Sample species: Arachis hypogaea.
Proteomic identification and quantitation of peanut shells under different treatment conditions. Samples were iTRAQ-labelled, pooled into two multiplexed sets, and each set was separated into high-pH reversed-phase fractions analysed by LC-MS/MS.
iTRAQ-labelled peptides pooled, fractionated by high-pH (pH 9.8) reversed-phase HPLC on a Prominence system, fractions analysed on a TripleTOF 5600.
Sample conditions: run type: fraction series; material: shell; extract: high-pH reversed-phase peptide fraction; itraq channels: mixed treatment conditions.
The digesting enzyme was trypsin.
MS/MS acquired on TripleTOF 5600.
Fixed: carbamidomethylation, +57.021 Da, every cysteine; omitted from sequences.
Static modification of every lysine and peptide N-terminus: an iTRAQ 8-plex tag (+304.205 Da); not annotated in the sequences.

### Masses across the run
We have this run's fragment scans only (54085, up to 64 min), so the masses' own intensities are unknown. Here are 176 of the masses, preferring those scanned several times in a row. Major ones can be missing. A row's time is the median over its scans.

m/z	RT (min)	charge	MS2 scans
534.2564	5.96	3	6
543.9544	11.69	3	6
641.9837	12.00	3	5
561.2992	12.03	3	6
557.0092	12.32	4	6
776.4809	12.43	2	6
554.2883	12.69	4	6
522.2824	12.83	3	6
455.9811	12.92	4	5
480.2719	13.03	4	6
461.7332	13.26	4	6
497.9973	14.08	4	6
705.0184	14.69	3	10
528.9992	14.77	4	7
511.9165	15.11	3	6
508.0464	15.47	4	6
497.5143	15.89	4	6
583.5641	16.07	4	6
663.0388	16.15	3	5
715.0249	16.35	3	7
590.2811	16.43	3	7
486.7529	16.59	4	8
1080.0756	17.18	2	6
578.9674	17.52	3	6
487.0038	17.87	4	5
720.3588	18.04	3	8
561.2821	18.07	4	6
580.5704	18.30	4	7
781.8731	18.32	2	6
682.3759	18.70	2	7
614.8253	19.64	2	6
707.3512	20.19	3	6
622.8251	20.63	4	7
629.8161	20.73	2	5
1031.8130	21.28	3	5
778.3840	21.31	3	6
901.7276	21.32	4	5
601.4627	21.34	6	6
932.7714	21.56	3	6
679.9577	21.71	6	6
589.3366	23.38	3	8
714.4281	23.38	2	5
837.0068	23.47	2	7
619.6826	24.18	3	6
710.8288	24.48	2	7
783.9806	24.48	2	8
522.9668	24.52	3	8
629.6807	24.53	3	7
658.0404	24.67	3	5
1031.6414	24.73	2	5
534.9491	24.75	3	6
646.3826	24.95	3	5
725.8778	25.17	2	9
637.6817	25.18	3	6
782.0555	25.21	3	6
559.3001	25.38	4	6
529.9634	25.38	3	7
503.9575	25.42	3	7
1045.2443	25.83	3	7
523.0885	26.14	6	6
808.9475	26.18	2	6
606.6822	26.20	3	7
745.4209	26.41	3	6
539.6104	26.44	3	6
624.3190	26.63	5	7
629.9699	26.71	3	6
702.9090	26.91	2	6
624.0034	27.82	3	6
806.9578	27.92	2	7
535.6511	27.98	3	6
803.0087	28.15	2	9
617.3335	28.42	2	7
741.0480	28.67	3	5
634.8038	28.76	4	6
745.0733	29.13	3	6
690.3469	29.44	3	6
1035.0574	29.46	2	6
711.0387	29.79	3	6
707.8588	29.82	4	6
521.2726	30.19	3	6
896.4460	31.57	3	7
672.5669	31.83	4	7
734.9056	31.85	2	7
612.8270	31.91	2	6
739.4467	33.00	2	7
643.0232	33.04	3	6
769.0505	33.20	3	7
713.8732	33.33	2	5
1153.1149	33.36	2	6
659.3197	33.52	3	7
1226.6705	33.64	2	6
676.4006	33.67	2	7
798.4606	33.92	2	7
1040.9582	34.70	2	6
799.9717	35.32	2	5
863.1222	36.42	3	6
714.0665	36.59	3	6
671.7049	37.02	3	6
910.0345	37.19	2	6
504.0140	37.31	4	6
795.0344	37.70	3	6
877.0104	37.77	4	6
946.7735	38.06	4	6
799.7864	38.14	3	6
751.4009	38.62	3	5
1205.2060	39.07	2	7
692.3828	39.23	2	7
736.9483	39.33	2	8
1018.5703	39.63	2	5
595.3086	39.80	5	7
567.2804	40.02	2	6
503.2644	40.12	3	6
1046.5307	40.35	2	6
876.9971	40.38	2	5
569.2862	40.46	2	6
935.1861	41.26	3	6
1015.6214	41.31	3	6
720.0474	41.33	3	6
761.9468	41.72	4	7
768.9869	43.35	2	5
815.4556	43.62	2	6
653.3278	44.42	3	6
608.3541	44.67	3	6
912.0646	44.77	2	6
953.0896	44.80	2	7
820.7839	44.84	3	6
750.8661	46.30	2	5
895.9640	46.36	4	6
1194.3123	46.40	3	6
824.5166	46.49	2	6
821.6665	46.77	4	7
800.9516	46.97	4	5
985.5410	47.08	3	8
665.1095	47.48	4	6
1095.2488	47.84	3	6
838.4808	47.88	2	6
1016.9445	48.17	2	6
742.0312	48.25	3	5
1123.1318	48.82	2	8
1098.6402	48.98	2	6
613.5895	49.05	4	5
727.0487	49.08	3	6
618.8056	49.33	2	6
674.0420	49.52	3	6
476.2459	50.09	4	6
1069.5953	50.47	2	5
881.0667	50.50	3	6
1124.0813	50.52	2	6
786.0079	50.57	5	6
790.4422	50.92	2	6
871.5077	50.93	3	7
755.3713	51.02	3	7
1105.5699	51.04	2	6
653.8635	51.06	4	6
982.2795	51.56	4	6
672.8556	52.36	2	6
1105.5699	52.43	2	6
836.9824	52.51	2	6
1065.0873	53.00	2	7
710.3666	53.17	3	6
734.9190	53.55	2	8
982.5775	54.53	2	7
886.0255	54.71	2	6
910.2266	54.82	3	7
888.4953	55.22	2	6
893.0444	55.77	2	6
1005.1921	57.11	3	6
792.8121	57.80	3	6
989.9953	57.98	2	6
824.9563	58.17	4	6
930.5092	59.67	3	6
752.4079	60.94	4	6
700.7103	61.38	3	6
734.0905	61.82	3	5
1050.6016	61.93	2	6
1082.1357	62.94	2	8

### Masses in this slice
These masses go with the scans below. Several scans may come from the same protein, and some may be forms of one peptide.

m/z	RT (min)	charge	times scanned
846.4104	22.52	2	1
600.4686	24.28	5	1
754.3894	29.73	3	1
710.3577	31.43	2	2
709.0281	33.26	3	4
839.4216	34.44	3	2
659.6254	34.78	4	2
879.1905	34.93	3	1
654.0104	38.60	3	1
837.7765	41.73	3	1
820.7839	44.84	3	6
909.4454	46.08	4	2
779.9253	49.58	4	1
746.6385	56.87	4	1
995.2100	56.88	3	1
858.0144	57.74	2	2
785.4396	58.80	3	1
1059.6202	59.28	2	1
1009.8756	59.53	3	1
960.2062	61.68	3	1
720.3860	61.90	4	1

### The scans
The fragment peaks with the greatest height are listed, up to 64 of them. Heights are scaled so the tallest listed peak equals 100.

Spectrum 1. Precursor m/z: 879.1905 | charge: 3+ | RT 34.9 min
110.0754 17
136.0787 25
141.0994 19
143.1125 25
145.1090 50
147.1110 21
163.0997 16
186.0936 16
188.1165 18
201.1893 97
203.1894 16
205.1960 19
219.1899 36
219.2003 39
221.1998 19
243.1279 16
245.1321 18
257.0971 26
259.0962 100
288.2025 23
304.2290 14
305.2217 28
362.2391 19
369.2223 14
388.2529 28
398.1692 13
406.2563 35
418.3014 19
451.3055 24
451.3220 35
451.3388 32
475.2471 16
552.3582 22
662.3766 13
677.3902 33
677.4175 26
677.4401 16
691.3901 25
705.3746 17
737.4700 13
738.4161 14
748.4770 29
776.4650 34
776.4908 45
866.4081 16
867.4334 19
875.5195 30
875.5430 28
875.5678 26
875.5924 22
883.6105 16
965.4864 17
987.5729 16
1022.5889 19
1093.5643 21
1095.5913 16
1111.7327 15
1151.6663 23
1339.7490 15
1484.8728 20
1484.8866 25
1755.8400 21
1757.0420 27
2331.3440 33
Candidate: TITGVVFEPFEEVKK (uncertain); alternatively TLTGVVFEPFEEVKK (uncertain)
Peak labels for the first candidate:
406.26: b1
451.32: y1
677.42: b4
776.49: b5
875.54: b6
883.61: y2
1111.73: y4
1151.67: b8
1484.89: y7

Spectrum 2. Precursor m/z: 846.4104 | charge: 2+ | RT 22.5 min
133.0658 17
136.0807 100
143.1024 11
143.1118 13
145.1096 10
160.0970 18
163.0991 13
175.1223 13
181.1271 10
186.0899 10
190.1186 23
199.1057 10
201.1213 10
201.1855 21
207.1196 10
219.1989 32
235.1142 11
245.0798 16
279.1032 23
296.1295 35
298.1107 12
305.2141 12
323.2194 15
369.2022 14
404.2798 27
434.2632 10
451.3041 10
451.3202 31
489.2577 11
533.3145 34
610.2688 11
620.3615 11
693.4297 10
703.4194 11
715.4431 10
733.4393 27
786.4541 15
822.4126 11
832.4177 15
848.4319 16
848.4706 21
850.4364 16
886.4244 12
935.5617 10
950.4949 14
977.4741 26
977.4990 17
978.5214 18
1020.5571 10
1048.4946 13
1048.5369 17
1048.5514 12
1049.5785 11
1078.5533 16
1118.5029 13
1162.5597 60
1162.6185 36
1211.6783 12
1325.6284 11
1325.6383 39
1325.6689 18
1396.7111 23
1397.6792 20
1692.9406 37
Candidate: VESIDEANYAYN (secure)
Peak labels:
296.13: y2
305.21: intact tag
404.28: b1
533.31: b2
620.36: b3
715.44: b4-H2O
733.44: b4
848.47: b5
977.50: b6
1020.56: a7
1048.55: b7
1325.64: b9
1396.71: b10

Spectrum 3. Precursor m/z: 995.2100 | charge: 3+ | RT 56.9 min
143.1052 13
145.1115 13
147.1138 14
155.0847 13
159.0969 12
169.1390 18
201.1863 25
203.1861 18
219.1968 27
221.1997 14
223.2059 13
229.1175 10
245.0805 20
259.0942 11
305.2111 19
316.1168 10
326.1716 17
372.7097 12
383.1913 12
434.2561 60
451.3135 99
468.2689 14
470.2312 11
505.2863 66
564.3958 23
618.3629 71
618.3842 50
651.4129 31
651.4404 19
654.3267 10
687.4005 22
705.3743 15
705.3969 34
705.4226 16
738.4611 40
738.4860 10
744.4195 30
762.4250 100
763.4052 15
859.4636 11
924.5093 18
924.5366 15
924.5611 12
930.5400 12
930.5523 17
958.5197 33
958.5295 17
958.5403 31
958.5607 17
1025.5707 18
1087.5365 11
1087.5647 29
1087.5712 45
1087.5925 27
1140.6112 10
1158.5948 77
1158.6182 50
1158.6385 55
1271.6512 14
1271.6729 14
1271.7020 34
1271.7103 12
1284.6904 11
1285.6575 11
Candidate: EALSGPVEALLDEASGDTWSSIK (secure)
Peak labels:
229.12: internal-VE
305.21: intact tag
326.17: internal-PVE
383.19: internal-GPVE
434.26: b1
451.31: y1
505.29: b2
564.40: y2
618.38: b3
651.44: y3
687.40: b4-H2O
705.40: b4
738.46: y4
744.42: b5-H2O
762.43: b5
924.54: y5
930.55: a7
958.56: b7
1087.59: b8
1140.61: y7
1158.64: b9
1271.71: b10
1284.69: y9

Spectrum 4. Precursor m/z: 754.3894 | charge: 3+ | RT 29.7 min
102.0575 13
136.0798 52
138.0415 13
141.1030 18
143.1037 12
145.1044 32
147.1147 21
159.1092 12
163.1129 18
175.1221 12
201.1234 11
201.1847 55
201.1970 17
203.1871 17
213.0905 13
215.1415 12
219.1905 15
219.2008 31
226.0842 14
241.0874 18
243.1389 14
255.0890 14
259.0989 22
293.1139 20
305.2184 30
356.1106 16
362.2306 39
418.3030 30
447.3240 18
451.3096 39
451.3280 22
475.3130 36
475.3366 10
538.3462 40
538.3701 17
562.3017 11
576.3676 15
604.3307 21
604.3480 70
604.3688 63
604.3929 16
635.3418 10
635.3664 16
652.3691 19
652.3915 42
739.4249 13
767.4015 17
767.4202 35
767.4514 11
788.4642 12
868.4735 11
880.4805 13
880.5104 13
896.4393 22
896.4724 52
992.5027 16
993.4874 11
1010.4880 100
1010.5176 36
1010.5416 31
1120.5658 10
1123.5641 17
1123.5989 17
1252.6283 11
Candidate: GLEYENIEEDLNSK (secure)
Peak labels:
362.23: b1
447.32: a2
451.31: y1
475.31: b2
538.35: y2
576.37: a3
604.37: b3
635.37: y3-NH3
652.39: y3
739.42: a4
767.42: b4
868.47: a5
880.51: y5
896.47: b5
992.50: b6-H2O
993.49: b6-NH3
1010.52: b6
1120.57: y7-H2O
1123.60: b7
1252.63: b8

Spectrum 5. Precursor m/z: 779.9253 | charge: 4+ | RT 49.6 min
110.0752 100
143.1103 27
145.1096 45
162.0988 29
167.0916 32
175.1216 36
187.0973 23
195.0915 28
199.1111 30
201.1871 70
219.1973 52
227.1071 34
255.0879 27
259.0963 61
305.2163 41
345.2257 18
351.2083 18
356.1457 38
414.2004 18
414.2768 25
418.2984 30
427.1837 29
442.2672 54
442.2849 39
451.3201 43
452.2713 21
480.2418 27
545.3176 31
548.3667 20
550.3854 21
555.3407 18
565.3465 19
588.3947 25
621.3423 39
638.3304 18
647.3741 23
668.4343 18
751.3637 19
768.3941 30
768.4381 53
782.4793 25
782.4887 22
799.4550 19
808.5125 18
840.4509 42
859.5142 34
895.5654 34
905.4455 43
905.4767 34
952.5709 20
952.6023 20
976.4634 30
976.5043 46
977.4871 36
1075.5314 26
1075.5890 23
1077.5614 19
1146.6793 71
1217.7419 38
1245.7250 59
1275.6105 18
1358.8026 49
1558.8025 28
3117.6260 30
Candidate: HILNLGHGVLVGTPEEAVAHFFEVAR (secure)
Peak labels:
175.12: y1
345.23: y3
356.15: internal-PEE
414.28: a1
427.18: internal-PEEA
442.27: b1
480.24: y8-NH3++
545.32: b7++
621.34: y5
638.33: y11++
668.43: b3
751.36: y13++
768.39: y6
782.48: b4
895.57: b5
905.48: y7
952.60: b6
976.50: y8
1075.59: y9
1146.68: b8
1217.74: a9
1245.73: b9
1358.80: b10

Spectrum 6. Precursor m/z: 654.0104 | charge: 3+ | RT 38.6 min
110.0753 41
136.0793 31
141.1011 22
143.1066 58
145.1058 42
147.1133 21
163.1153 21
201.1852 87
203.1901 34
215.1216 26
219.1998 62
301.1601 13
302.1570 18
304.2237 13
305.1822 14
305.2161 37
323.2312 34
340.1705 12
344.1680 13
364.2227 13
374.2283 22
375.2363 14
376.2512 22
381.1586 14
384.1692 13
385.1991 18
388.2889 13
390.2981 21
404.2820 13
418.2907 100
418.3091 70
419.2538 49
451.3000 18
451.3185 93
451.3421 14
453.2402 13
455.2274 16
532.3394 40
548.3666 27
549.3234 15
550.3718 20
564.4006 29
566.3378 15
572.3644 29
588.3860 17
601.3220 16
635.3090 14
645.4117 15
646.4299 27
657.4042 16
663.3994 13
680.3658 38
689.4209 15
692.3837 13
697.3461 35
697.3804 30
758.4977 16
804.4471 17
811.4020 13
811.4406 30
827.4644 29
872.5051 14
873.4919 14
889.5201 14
Candidate: unidentified

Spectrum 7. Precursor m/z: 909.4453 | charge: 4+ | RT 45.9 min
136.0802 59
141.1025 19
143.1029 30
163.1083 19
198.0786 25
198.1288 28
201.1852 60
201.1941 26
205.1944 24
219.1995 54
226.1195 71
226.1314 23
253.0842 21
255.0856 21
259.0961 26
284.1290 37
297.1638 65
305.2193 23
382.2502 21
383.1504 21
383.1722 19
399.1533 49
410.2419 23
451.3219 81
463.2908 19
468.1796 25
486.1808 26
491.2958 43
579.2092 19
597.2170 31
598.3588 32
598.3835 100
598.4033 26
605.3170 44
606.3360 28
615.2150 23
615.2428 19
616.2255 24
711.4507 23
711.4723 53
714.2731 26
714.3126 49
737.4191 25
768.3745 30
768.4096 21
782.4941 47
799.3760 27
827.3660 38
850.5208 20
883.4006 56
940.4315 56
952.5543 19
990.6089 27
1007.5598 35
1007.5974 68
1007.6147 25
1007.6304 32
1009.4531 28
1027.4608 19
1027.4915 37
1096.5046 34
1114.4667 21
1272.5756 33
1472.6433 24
Candidate: WNYDGSSTGQTTGVDSEVYLYPQAIFK (probable)
Peak labels:
410.24: internal-PQAI
451.32: y1
463.29: a1
491.30: b1
598.38: y2
711.47: y3
768.41: b3
782.49: y4
940.43: b5
990.61: y6-NH3
1007.61: y6
1009.45: b6-H2O
1027.49: b6
1096.50: b7-H2O
1272.58: b9

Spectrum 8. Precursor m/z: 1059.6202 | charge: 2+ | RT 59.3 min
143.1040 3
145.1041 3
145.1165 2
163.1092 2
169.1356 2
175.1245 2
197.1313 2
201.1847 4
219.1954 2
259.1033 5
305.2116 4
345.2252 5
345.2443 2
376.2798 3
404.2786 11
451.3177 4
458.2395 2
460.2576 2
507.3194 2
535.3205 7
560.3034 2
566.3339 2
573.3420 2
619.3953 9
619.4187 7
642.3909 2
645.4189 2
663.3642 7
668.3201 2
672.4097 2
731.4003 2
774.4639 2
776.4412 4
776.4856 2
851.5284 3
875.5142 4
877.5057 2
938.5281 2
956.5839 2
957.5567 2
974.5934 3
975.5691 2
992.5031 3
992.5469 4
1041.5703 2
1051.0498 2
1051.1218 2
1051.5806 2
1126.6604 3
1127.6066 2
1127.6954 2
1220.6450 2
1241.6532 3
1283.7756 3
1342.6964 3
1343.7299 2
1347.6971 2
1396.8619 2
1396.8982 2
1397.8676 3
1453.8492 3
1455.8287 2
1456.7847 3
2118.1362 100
Candidate: VMQLTDNIQVVLDAVR (secure)
Peak labels:
305.21: intact tag
345.23: y3
376.28: a1
404.28: b1
460.26: y4
507.32: a2
535.32: b2
573.34: y5
663.36: y12-NH3++
672.41: y6
877.51: b5
992.55: b6
1126.66: y10
1455.83: y13

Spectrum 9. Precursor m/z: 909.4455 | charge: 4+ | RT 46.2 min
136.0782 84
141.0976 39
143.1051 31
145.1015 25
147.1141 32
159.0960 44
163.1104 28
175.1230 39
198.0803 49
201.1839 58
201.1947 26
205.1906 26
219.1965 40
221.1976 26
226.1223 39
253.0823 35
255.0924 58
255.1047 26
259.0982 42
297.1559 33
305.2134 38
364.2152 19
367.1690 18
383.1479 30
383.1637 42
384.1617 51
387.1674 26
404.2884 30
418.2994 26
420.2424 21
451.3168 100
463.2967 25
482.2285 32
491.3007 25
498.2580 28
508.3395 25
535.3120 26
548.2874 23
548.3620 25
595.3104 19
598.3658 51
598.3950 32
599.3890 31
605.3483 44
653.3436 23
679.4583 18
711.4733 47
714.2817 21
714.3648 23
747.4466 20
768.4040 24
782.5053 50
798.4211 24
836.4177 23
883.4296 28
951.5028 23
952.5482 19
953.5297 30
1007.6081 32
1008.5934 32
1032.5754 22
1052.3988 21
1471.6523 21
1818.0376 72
The same precursor as scan 7 and at about the same time. The peaks in common include that scan's b1, b3, y1, y2, y3, y4 and y6.
Candidate: WNYDGSSTGQTTGVDSEVYLYPQAIFK (probable)
Peak labels:
136.08: immonium Y
297.16: internal-PQA
305.21: intact tag
451.32: y1
463.30: a1
491.30: b1
598.40: y2
711.47: y3
768.40: b3
782.51: y4
883.43: b4
1007.61: y6

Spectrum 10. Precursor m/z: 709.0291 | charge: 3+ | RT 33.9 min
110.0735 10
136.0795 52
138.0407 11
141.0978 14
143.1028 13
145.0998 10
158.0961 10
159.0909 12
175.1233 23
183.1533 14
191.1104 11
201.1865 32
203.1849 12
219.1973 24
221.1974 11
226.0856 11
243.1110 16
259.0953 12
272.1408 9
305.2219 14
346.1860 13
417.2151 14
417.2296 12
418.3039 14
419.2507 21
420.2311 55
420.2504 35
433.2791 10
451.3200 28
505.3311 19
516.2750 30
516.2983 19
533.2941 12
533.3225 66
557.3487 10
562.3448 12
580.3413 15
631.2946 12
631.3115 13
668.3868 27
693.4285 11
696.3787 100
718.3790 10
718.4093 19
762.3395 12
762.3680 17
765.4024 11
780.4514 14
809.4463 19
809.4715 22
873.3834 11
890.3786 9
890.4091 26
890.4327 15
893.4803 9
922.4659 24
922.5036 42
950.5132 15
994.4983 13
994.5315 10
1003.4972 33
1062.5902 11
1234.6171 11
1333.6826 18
Candidate: DLYINQAIQMDVAGNR (secure)
Peak labels:
346.19: y3
417.22: y4
505.33: a2
516.30: y5
533.32: b2
631.31: y6
668.39: a3
696.38: b3
762.37: y7
809.47: b4
873.38: y8-NH3
890.41: y8
1003.50: y9

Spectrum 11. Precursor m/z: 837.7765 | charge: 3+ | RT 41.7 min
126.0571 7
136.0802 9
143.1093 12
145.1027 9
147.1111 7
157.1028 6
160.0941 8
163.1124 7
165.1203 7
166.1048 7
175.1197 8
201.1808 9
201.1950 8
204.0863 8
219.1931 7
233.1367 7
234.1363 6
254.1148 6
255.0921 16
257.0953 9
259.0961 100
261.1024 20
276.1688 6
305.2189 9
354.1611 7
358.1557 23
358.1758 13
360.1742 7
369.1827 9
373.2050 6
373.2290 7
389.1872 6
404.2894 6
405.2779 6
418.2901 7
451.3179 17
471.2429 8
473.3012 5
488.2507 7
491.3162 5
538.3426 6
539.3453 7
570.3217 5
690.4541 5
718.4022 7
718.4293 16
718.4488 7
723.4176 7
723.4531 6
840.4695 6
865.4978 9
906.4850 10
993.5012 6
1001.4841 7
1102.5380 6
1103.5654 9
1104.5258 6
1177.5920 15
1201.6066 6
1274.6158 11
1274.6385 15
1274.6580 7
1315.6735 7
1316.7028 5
Candidate: VSINFPSSTPPSSPYLNPFR (probable)
Peak labels:
175.12: y1
473.30: b2-H2O
488.25: y8-H2O++
491.32: b2
718.45: b4
865.50: b5
906.49: y7
993.50: y8
1177.59: y10
1274.66: y11
1316.70: b10-H2O

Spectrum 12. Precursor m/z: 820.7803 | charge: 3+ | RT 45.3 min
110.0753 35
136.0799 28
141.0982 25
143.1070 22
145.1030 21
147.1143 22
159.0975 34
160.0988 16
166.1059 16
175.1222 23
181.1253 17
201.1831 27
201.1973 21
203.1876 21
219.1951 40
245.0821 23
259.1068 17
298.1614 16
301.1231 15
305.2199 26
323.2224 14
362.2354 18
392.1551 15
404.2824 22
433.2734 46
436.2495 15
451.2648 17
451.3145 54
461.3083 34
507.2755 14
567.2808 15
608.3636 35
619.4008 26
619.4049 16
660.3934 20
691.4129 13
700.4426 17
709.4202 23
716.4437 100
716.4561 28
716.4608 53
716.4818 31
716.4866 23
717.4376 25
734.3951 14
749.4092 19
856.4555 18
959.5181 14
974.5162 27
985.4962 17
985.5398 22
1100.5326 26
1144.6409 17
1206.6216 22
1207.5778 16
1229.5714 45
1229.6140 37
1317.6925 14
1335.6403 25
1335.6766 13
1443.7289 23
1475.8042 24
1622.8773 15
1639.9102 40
Candidate: GVFTFEDEITSTLPPAK (secure)
Peak labels:
362.24: b1
451.31: y1
461.31: b2
608.36: b3
619.40: y3
691.41: b4-H2O
709.42: b4
716.46: y4
985.54: b6
1229.61: b8
1443.73: b10
1475.80: y11

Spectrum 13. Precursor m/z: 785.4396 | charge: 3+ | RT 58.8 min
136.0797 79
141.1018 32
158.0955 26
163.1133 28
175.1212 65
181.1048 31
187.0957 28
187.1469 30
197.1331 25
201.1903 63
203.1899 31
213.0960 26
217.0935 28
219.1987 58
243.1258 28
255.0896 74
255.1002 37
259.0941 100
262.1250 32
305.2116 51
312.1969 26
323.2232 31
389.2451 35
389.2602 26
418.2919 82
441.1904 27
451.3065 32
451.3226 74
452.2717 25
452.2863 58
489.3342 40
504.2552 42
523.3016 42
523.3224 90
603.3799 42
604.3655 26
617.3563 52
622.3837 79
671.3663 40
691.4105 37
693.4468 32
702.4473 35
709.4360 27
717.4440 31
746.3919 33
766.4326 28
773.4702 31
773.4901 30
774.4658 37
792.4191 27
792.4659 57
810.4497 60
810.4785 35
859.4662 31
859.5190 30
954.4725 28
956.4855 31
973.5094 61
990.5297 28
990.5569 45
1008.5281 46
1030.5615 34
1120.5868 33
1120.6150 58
Candidate: FAVSTPTLLFNLELDTLR (secure)
Peak labels:
158.10: y1-NH3
175.12: y1
305.21: intact tag
389.25: y3
452.29: b1
523.32: b2
604.37: b3-H2O
617.36: y5
622.38: b3
691.41: b4-H2O
746.39: y6
792.47: b5-H2O
810.48: b5
990.56: b7-H2O
1120.59: y9

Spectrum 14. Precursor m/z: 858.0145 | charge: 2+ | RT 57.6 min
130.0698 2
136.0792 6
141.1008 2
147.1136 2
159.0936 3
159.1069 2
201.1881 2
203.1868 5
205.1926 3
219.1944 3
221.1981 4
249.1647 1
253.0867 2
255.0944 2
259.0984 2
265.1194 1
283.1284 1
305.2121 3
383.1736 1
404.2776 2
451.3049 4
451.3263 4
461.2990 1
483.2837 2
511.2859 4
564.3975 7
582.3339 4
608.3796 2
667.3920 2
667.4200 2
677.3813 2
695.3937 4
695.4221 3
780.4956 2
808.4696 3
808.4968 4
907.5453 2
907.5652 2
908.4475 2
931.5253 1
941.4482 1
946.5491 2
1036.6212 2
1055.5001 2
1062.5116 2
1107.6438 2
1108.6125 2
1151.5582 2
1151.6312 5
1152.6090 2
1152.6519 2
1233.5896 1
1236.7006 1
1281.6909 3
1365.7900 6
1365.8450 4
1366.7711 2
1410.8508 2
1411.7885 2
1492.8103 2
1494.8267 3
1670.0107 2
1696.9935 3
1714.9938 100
Candidate: VAYGLVDELK (favoured)
Peak labels:
136.08: immonium Y
305.21: intact tag
404.28: b1
451.33: y1
564.40: y2
677.38: b4-H2O
695.39: b4
780.50: a5
808.47: y4
808.50: b5
907.55: y5
907.57: b6
1151.63: b8

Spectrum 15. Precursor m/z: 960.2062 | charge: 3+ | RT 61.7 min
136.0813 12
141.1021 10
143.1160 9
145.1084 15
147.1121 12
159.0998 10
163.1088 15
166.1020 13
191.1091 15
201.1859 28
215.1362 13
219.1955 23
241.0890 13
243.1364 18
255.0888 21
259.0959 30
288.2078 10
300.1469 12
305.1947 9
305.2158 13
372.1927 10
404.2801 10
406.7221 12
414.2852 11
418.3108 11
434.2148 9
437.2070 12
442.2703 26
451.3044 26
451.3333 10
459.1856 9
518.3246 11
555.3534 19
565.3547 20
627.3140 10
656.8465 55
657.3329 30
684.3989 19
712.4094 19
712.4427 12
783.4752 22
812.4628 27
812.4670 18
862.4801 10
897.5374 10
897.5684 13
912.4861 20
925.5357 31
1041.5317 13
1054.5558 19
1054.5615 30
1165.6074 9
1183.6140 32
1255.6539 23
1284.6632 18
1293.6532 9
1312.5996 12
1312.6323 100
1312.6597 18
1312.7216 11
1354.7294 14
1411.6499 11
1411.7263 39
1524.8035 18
Candidate: HLEQLEEEVLVTLEEAFNK (secure)
Peak labels:
406.72: b4++
442.27: b1
555.35: b2
565.35: y2
656.85: b8++
684.40: b3
712.44: y3
783.48: y4
812.46: b4
897.54: a5
912.49: y5
925.54: b5
1041.53: y6
1054.56: b6
1165.61: b7-H2O
1183.61: b7
1255.65: y8
1284.66: a8
1312.66: b8
1354.73: y9
1411.73: b9
1524.80: b10

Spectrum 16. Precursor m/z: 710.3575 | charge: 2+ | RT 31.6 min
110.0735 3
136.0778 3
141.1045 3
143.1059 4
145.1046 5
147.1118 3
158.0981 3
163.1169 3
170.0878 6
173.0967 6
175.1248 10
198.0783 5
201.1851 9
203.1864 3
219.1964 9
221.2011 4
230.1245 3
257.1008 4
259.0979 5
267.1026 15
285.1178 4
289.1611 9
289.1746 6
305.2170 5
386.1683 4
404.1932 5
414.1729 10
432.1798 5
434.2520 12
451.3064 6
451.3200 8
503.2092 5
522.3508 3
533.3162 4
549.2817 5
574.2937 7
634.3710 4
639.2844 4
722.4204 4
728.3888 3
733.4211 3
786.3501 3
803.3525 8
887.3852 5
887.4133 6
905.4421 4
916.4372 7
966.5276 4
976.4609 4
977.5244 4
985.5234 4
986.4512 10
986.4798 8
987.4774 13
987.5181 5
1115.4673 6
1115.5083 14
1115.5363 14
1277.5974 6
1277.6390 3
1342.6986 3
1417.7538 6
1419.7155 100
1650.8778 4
Candidate: EVTFGEMFR (probable)
Peak labels:
434.25: b1
533.32: b2
634.37: b3
639.28: y5
786.35: y6
887.41: y7
986.48: y8
1419.72: precursor

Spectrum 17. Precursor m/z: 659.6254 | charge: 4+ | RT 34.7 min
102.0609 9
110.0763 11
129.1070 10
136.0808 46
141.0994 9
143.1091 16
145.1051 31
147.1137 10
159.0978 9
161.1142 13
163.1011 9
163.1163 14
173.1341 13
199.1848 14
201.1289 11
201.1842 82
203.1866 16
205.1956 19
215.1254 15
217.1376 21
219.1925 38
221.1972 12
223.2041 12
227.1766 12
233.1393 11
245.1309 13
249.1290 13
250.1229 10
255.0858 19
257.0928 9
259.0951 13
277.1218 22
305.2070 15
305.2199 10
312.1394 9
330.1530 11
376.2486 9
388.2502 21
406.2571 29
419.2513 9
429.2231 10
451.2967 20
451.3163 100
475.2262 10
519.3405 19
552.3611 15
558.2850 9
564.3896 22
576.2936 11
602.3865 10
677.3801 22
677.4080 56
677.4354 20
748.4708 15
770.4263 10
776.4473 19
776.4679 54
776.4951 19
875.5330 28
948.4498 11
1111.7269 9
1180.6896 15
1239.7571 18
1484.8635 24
Candidate: TITGVVFEPFEEVKK (uncertain); alternatively TLTGVVFEPFEEVKK (uncertain)
Peak labels for the first candidate:
406.26: b1
451.32: y1
519.34: b2
602.39: b3-H2O
677.41: b4
776.47: b5
875.53: b6
1111.73: y4
1484.86: y7

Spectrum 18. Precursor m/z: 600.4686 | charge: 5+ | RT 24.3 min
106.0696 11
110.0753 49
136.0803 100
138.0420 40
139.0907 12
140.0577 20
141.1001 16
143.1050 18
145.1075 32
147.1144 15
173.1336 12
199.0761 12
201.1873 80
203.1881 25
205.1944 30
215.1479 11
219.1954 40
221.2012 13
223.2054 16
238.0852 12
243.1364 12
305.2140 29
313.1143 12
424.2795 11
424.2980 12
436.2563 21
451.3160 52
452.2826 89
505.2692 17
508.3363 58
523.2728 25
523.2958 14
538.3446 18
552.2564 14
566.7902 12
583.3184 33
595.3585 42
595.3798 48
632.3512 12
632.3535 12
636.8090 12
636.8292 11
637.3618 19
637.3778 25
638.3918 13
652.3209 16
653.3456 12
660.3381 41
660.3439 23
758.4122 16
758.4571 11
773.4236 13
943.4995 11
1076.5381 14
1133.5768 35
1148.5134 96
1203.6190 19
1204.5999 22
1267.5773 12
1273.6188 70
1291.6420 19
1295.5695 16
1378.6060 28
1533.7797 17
Candidate: unknown

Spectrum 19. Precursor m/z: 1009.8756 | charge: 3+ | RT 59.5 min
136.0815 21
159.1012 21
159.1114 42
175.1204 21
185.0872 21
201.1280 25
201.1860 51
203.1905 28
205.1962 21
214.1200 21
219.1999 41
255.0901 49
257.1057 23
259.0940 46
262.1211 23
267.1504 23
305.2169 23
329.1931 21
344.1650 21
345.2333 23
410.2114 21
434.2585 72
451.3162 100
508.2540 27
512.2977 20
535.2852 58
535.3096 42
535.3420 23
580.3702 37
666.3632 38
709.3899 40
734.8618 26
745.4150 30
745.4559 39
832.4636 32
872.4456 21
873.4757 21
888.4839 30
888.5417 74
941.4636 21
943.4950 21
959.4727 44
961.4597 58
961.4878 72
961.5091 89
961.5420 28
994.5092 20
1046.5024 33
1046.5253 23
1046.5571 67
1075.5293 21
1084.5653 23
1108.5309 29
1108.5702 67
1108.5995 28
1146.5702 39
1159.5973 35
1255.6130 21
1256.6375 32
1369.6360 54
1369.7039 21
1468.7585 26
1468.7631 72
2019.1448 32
Candidate: ETPLSEFFNVEVTALSSYEEK (secure)
Peak labels:
434.26: b1
451.32: y1
508.25: internal-FFNV
535.31: b2
580.37: y2
666.36: y9++
709.39: y3
832.46: b5
943.50: b6-H2O
961.51: b6
1046.53: y6
1108.57: b7
1159.60: y7
1369.70: b9
1468.76: b10

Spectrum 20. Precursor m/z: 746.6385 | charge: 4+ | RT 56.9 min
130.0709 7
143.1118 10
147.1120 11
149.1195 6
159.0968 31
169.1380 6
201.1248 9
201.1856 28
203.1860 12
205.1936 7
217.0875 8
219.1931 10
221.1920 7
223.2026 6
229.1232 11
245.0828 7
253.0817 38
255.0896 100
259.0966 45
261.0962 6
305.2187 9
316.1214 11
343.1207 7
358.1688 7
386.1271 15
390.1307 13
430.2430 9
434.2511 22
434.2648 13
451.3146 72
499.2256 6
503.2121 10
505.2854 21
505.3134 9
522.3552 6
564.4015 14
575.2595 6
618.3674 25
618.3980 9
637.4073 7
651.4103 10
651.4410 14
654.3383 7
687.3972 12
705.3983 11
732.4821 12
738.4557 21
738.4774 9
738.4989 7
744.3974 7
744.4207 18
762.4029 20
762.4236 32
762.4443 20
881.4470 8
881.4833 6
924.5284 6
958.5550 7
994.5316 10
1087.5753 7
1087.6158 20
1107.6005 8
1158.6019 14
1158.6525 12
The same neutral mass as scan 3, in a different charge state and at about the same time. Shared peaks include scan 3's b7, b8, b9, y1, y2, y3, y4 and y5.
Candidate: EALSGPVEALLDEASGDTWSSIK (secure)
Peak labels:
434.25: b1
451.31: y1
505.29: b2
564.40: y2
618.37: b3
651.44: y3
687.40: b4-H2O
705.40: b4
738.46: y4
744.42: b5-H2O
762.42: b5
924.53: y5
958.56: b7
1087.58: b8
1158.65: b9

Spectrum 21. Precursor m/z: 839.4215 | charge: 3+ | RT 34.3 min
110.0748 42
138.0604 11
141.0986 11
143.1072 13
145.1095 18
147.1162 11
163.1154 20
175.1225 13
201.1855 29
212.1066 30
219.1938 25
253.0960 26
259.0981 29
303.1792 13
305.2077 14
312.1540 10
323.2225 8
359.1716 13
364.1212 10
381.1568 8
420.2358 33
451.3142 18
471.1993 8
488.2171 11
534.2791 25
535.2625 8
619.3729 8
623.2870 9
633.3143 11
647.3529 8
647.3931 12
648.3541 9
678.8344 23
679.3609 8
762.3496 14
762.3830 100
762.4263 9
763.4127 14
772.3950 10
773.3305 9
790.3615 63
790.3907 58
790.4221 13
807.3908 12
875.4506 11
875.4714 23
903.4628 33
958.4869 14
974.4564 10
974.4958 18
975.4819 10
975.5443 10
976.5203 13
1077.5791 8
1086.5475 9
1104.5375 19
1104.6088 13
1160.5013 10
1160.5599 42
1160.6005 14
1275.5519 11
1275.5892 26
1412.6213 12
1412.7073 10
Candidate: DNLDITQHDWALPNFEQR (secure)
Peak labels:
303.18: y2
359.17: internal-PNF
420.24: b1
534.28: b2
619.37: a3
647.35: b3
678.83: b9++
762.35: y12-NH3++
762.38: b4
790.39: y6
807.39: b11++
875.47: b5
903.46: y7
974.50: y8
976.52: b6
1160.56: y9
1275.59: y10

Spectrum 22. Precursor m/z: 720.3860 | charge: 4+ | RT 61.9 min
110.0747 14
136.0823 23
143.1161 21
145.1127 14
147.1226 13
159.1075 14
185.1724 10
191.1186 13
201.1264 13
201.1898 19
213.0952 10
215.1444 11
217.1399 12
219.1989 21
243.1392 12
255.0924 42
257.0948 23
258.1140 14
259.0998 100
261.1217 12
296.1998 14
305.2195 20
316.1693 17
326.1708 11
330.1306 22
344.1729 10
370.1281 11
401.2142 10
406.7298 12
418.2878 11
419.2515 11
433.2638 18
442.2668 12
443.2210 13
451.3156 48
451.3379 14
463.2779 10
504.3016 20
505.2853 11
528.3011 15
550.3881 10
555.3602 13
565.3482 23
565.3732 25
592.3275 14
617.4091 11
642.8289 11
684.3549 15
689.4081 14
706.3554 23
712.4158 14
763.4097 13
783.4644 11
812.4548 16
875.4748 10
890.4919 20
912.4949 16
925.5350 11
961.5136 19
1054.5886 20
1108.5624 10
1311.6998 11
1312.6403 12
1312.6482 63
Same neutral mass as scan 15, at another charge and at about the same time. The peaks in common include that scan's b2, b4, b4++, b5, b8, y2, y4 and y5.
Candidate: HLEQLEEEVLVTLEEAFNK (secure)
Peak labels:
330.13: internal-EEA
406.73: b4++
442.27: b1
451.32: y1
463.28: b5++
555.36: b2
565.35: y2
592.33: b7++
706.36: b9++
712.42: y3
783.46: y4
812.45: b4
912.49: y5
925.54: b5
1054.59: b6
1312.65: b8

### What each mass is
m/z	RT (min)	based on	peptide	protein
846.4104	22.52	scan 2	VESIDEANYAYN	Bet v I/Major latex protein domain-containing protein (A0A445AWT1)
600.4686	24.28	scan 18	not assigned	-
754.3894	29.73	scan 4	GLEYENIEEDLNSK	glutathione transferase (A0A444Z614)
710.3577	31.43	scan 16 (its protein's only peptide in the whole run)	EVTFGEMFR	Major facilitator superfamily (MFS) profile domain-containing protein (A0A445E2E2) (rests on one peptide)
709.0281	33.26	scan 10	DLYINQAIQMDVAGNR	40S ribosomal protein S7 (A0A445DA11)
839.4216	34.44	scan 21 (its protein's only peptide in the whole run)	DNLDITQHDWALPNFEQR	ER membrane protein complex subunit 3 (A0A445C8C9) (rests on one peptide)
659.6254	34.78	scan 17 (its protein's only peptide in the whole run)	TITGVVFEPFEEVKK (I or L uncertain)	Ferritin (A0A445C556) (rests on one peptide)
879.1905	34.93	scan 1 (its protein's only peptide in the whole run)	TITGVVFEPFEEVKK (I or L uncertain)	Ferritin (A0A445C556) (rests on one peptide)
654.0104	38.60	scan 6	not assigned	-
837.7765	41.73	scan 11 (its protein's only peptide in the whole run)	VSINFPSSTPPSSPYLNPFR	UDP-glucose 4-epimerase (A0A445D6H5) (rests on one peptide)
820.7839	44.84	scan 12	GVFTFEDEITSTLPPAK	a variant or close relative of Bet v I/Major latex protein domain-containing protein (A0A445AWT1)
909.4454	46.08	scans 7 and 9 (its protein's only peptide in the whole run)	WNYDGSSTGQTTGVDSEVYLYPQAIFK	Glutamine synthetase (A0A445AX76) (rests on one peptide)
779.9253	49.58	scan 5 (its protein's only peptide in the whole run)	HILNLGHGVLVGTPEEAVAHFFEVAR	Uroporphyrinogen decarboxylase (A0A445CI62) (rests on one peptide)
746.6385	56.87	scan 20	EALSGPVEALLDEASGDTWSSIK	Protein ROOT HAIR DEFECTIVE 3 homolog (A0A444XDZ6)
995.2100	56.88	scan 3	EALSGPVEALLDEASGDTWSSIK	Protein ROOT HAIR DEFECTIVE 3 homolog (A0A444XDZ6)
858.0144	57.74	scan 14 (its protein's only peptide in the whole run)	VAYGLVDELK (uncertain)	C2H2-type domain-containing protein (A0A445ADT1), if the peptide is right (rests on one peptide)
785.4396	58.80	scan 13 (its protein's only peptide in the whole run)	FAVSTPTLLFNLELDTLR	DUF1995 domain-containing protein (A0A444XBZ5) (rests on one peptide)
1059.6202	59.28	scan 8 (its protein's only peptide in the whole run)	VMQLTDNIQVVLDAVR	HTH La-type RNA-binding domain-containing protein (A0A445ALS2) (rests on one peptide)
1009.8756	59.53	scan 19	ETPLSEFFNVEVTALSSYEEK	Protein ROOT HAIR DEFECTIVE 3 homolog (A0A444XDZ6)
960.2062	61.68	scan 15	HLEQLEEEVLVTLEEAFNK	glutathione transferase (A0A444Z614)
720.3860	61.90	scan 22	HLEQLEEEVLVTLEEAFNK	glutathione transferase (A0A444Z614)

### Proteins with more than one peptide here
- Scans 2 and 12: 2 peptides of Bet v I/Major latex protein domain-containing protein (Ahy_B01g055598, A0A445AWT1) or of its close relatives.
- Scans 3, 19 and 20: 2 peptides of Protein ROOT HAIR DEFECTIVE 3 homolog (Ahy_B09g095199, A0A444XDZ6). These scans cover residues 203-223 and 465-487 of its 812 residues.
- Scans 4, 15 and 22: 2 peptides of glutathione transferase (Ahy_B05g077978, A0A444Z614). These scans cover residues 30-43 and 129-147 of its 236 residues.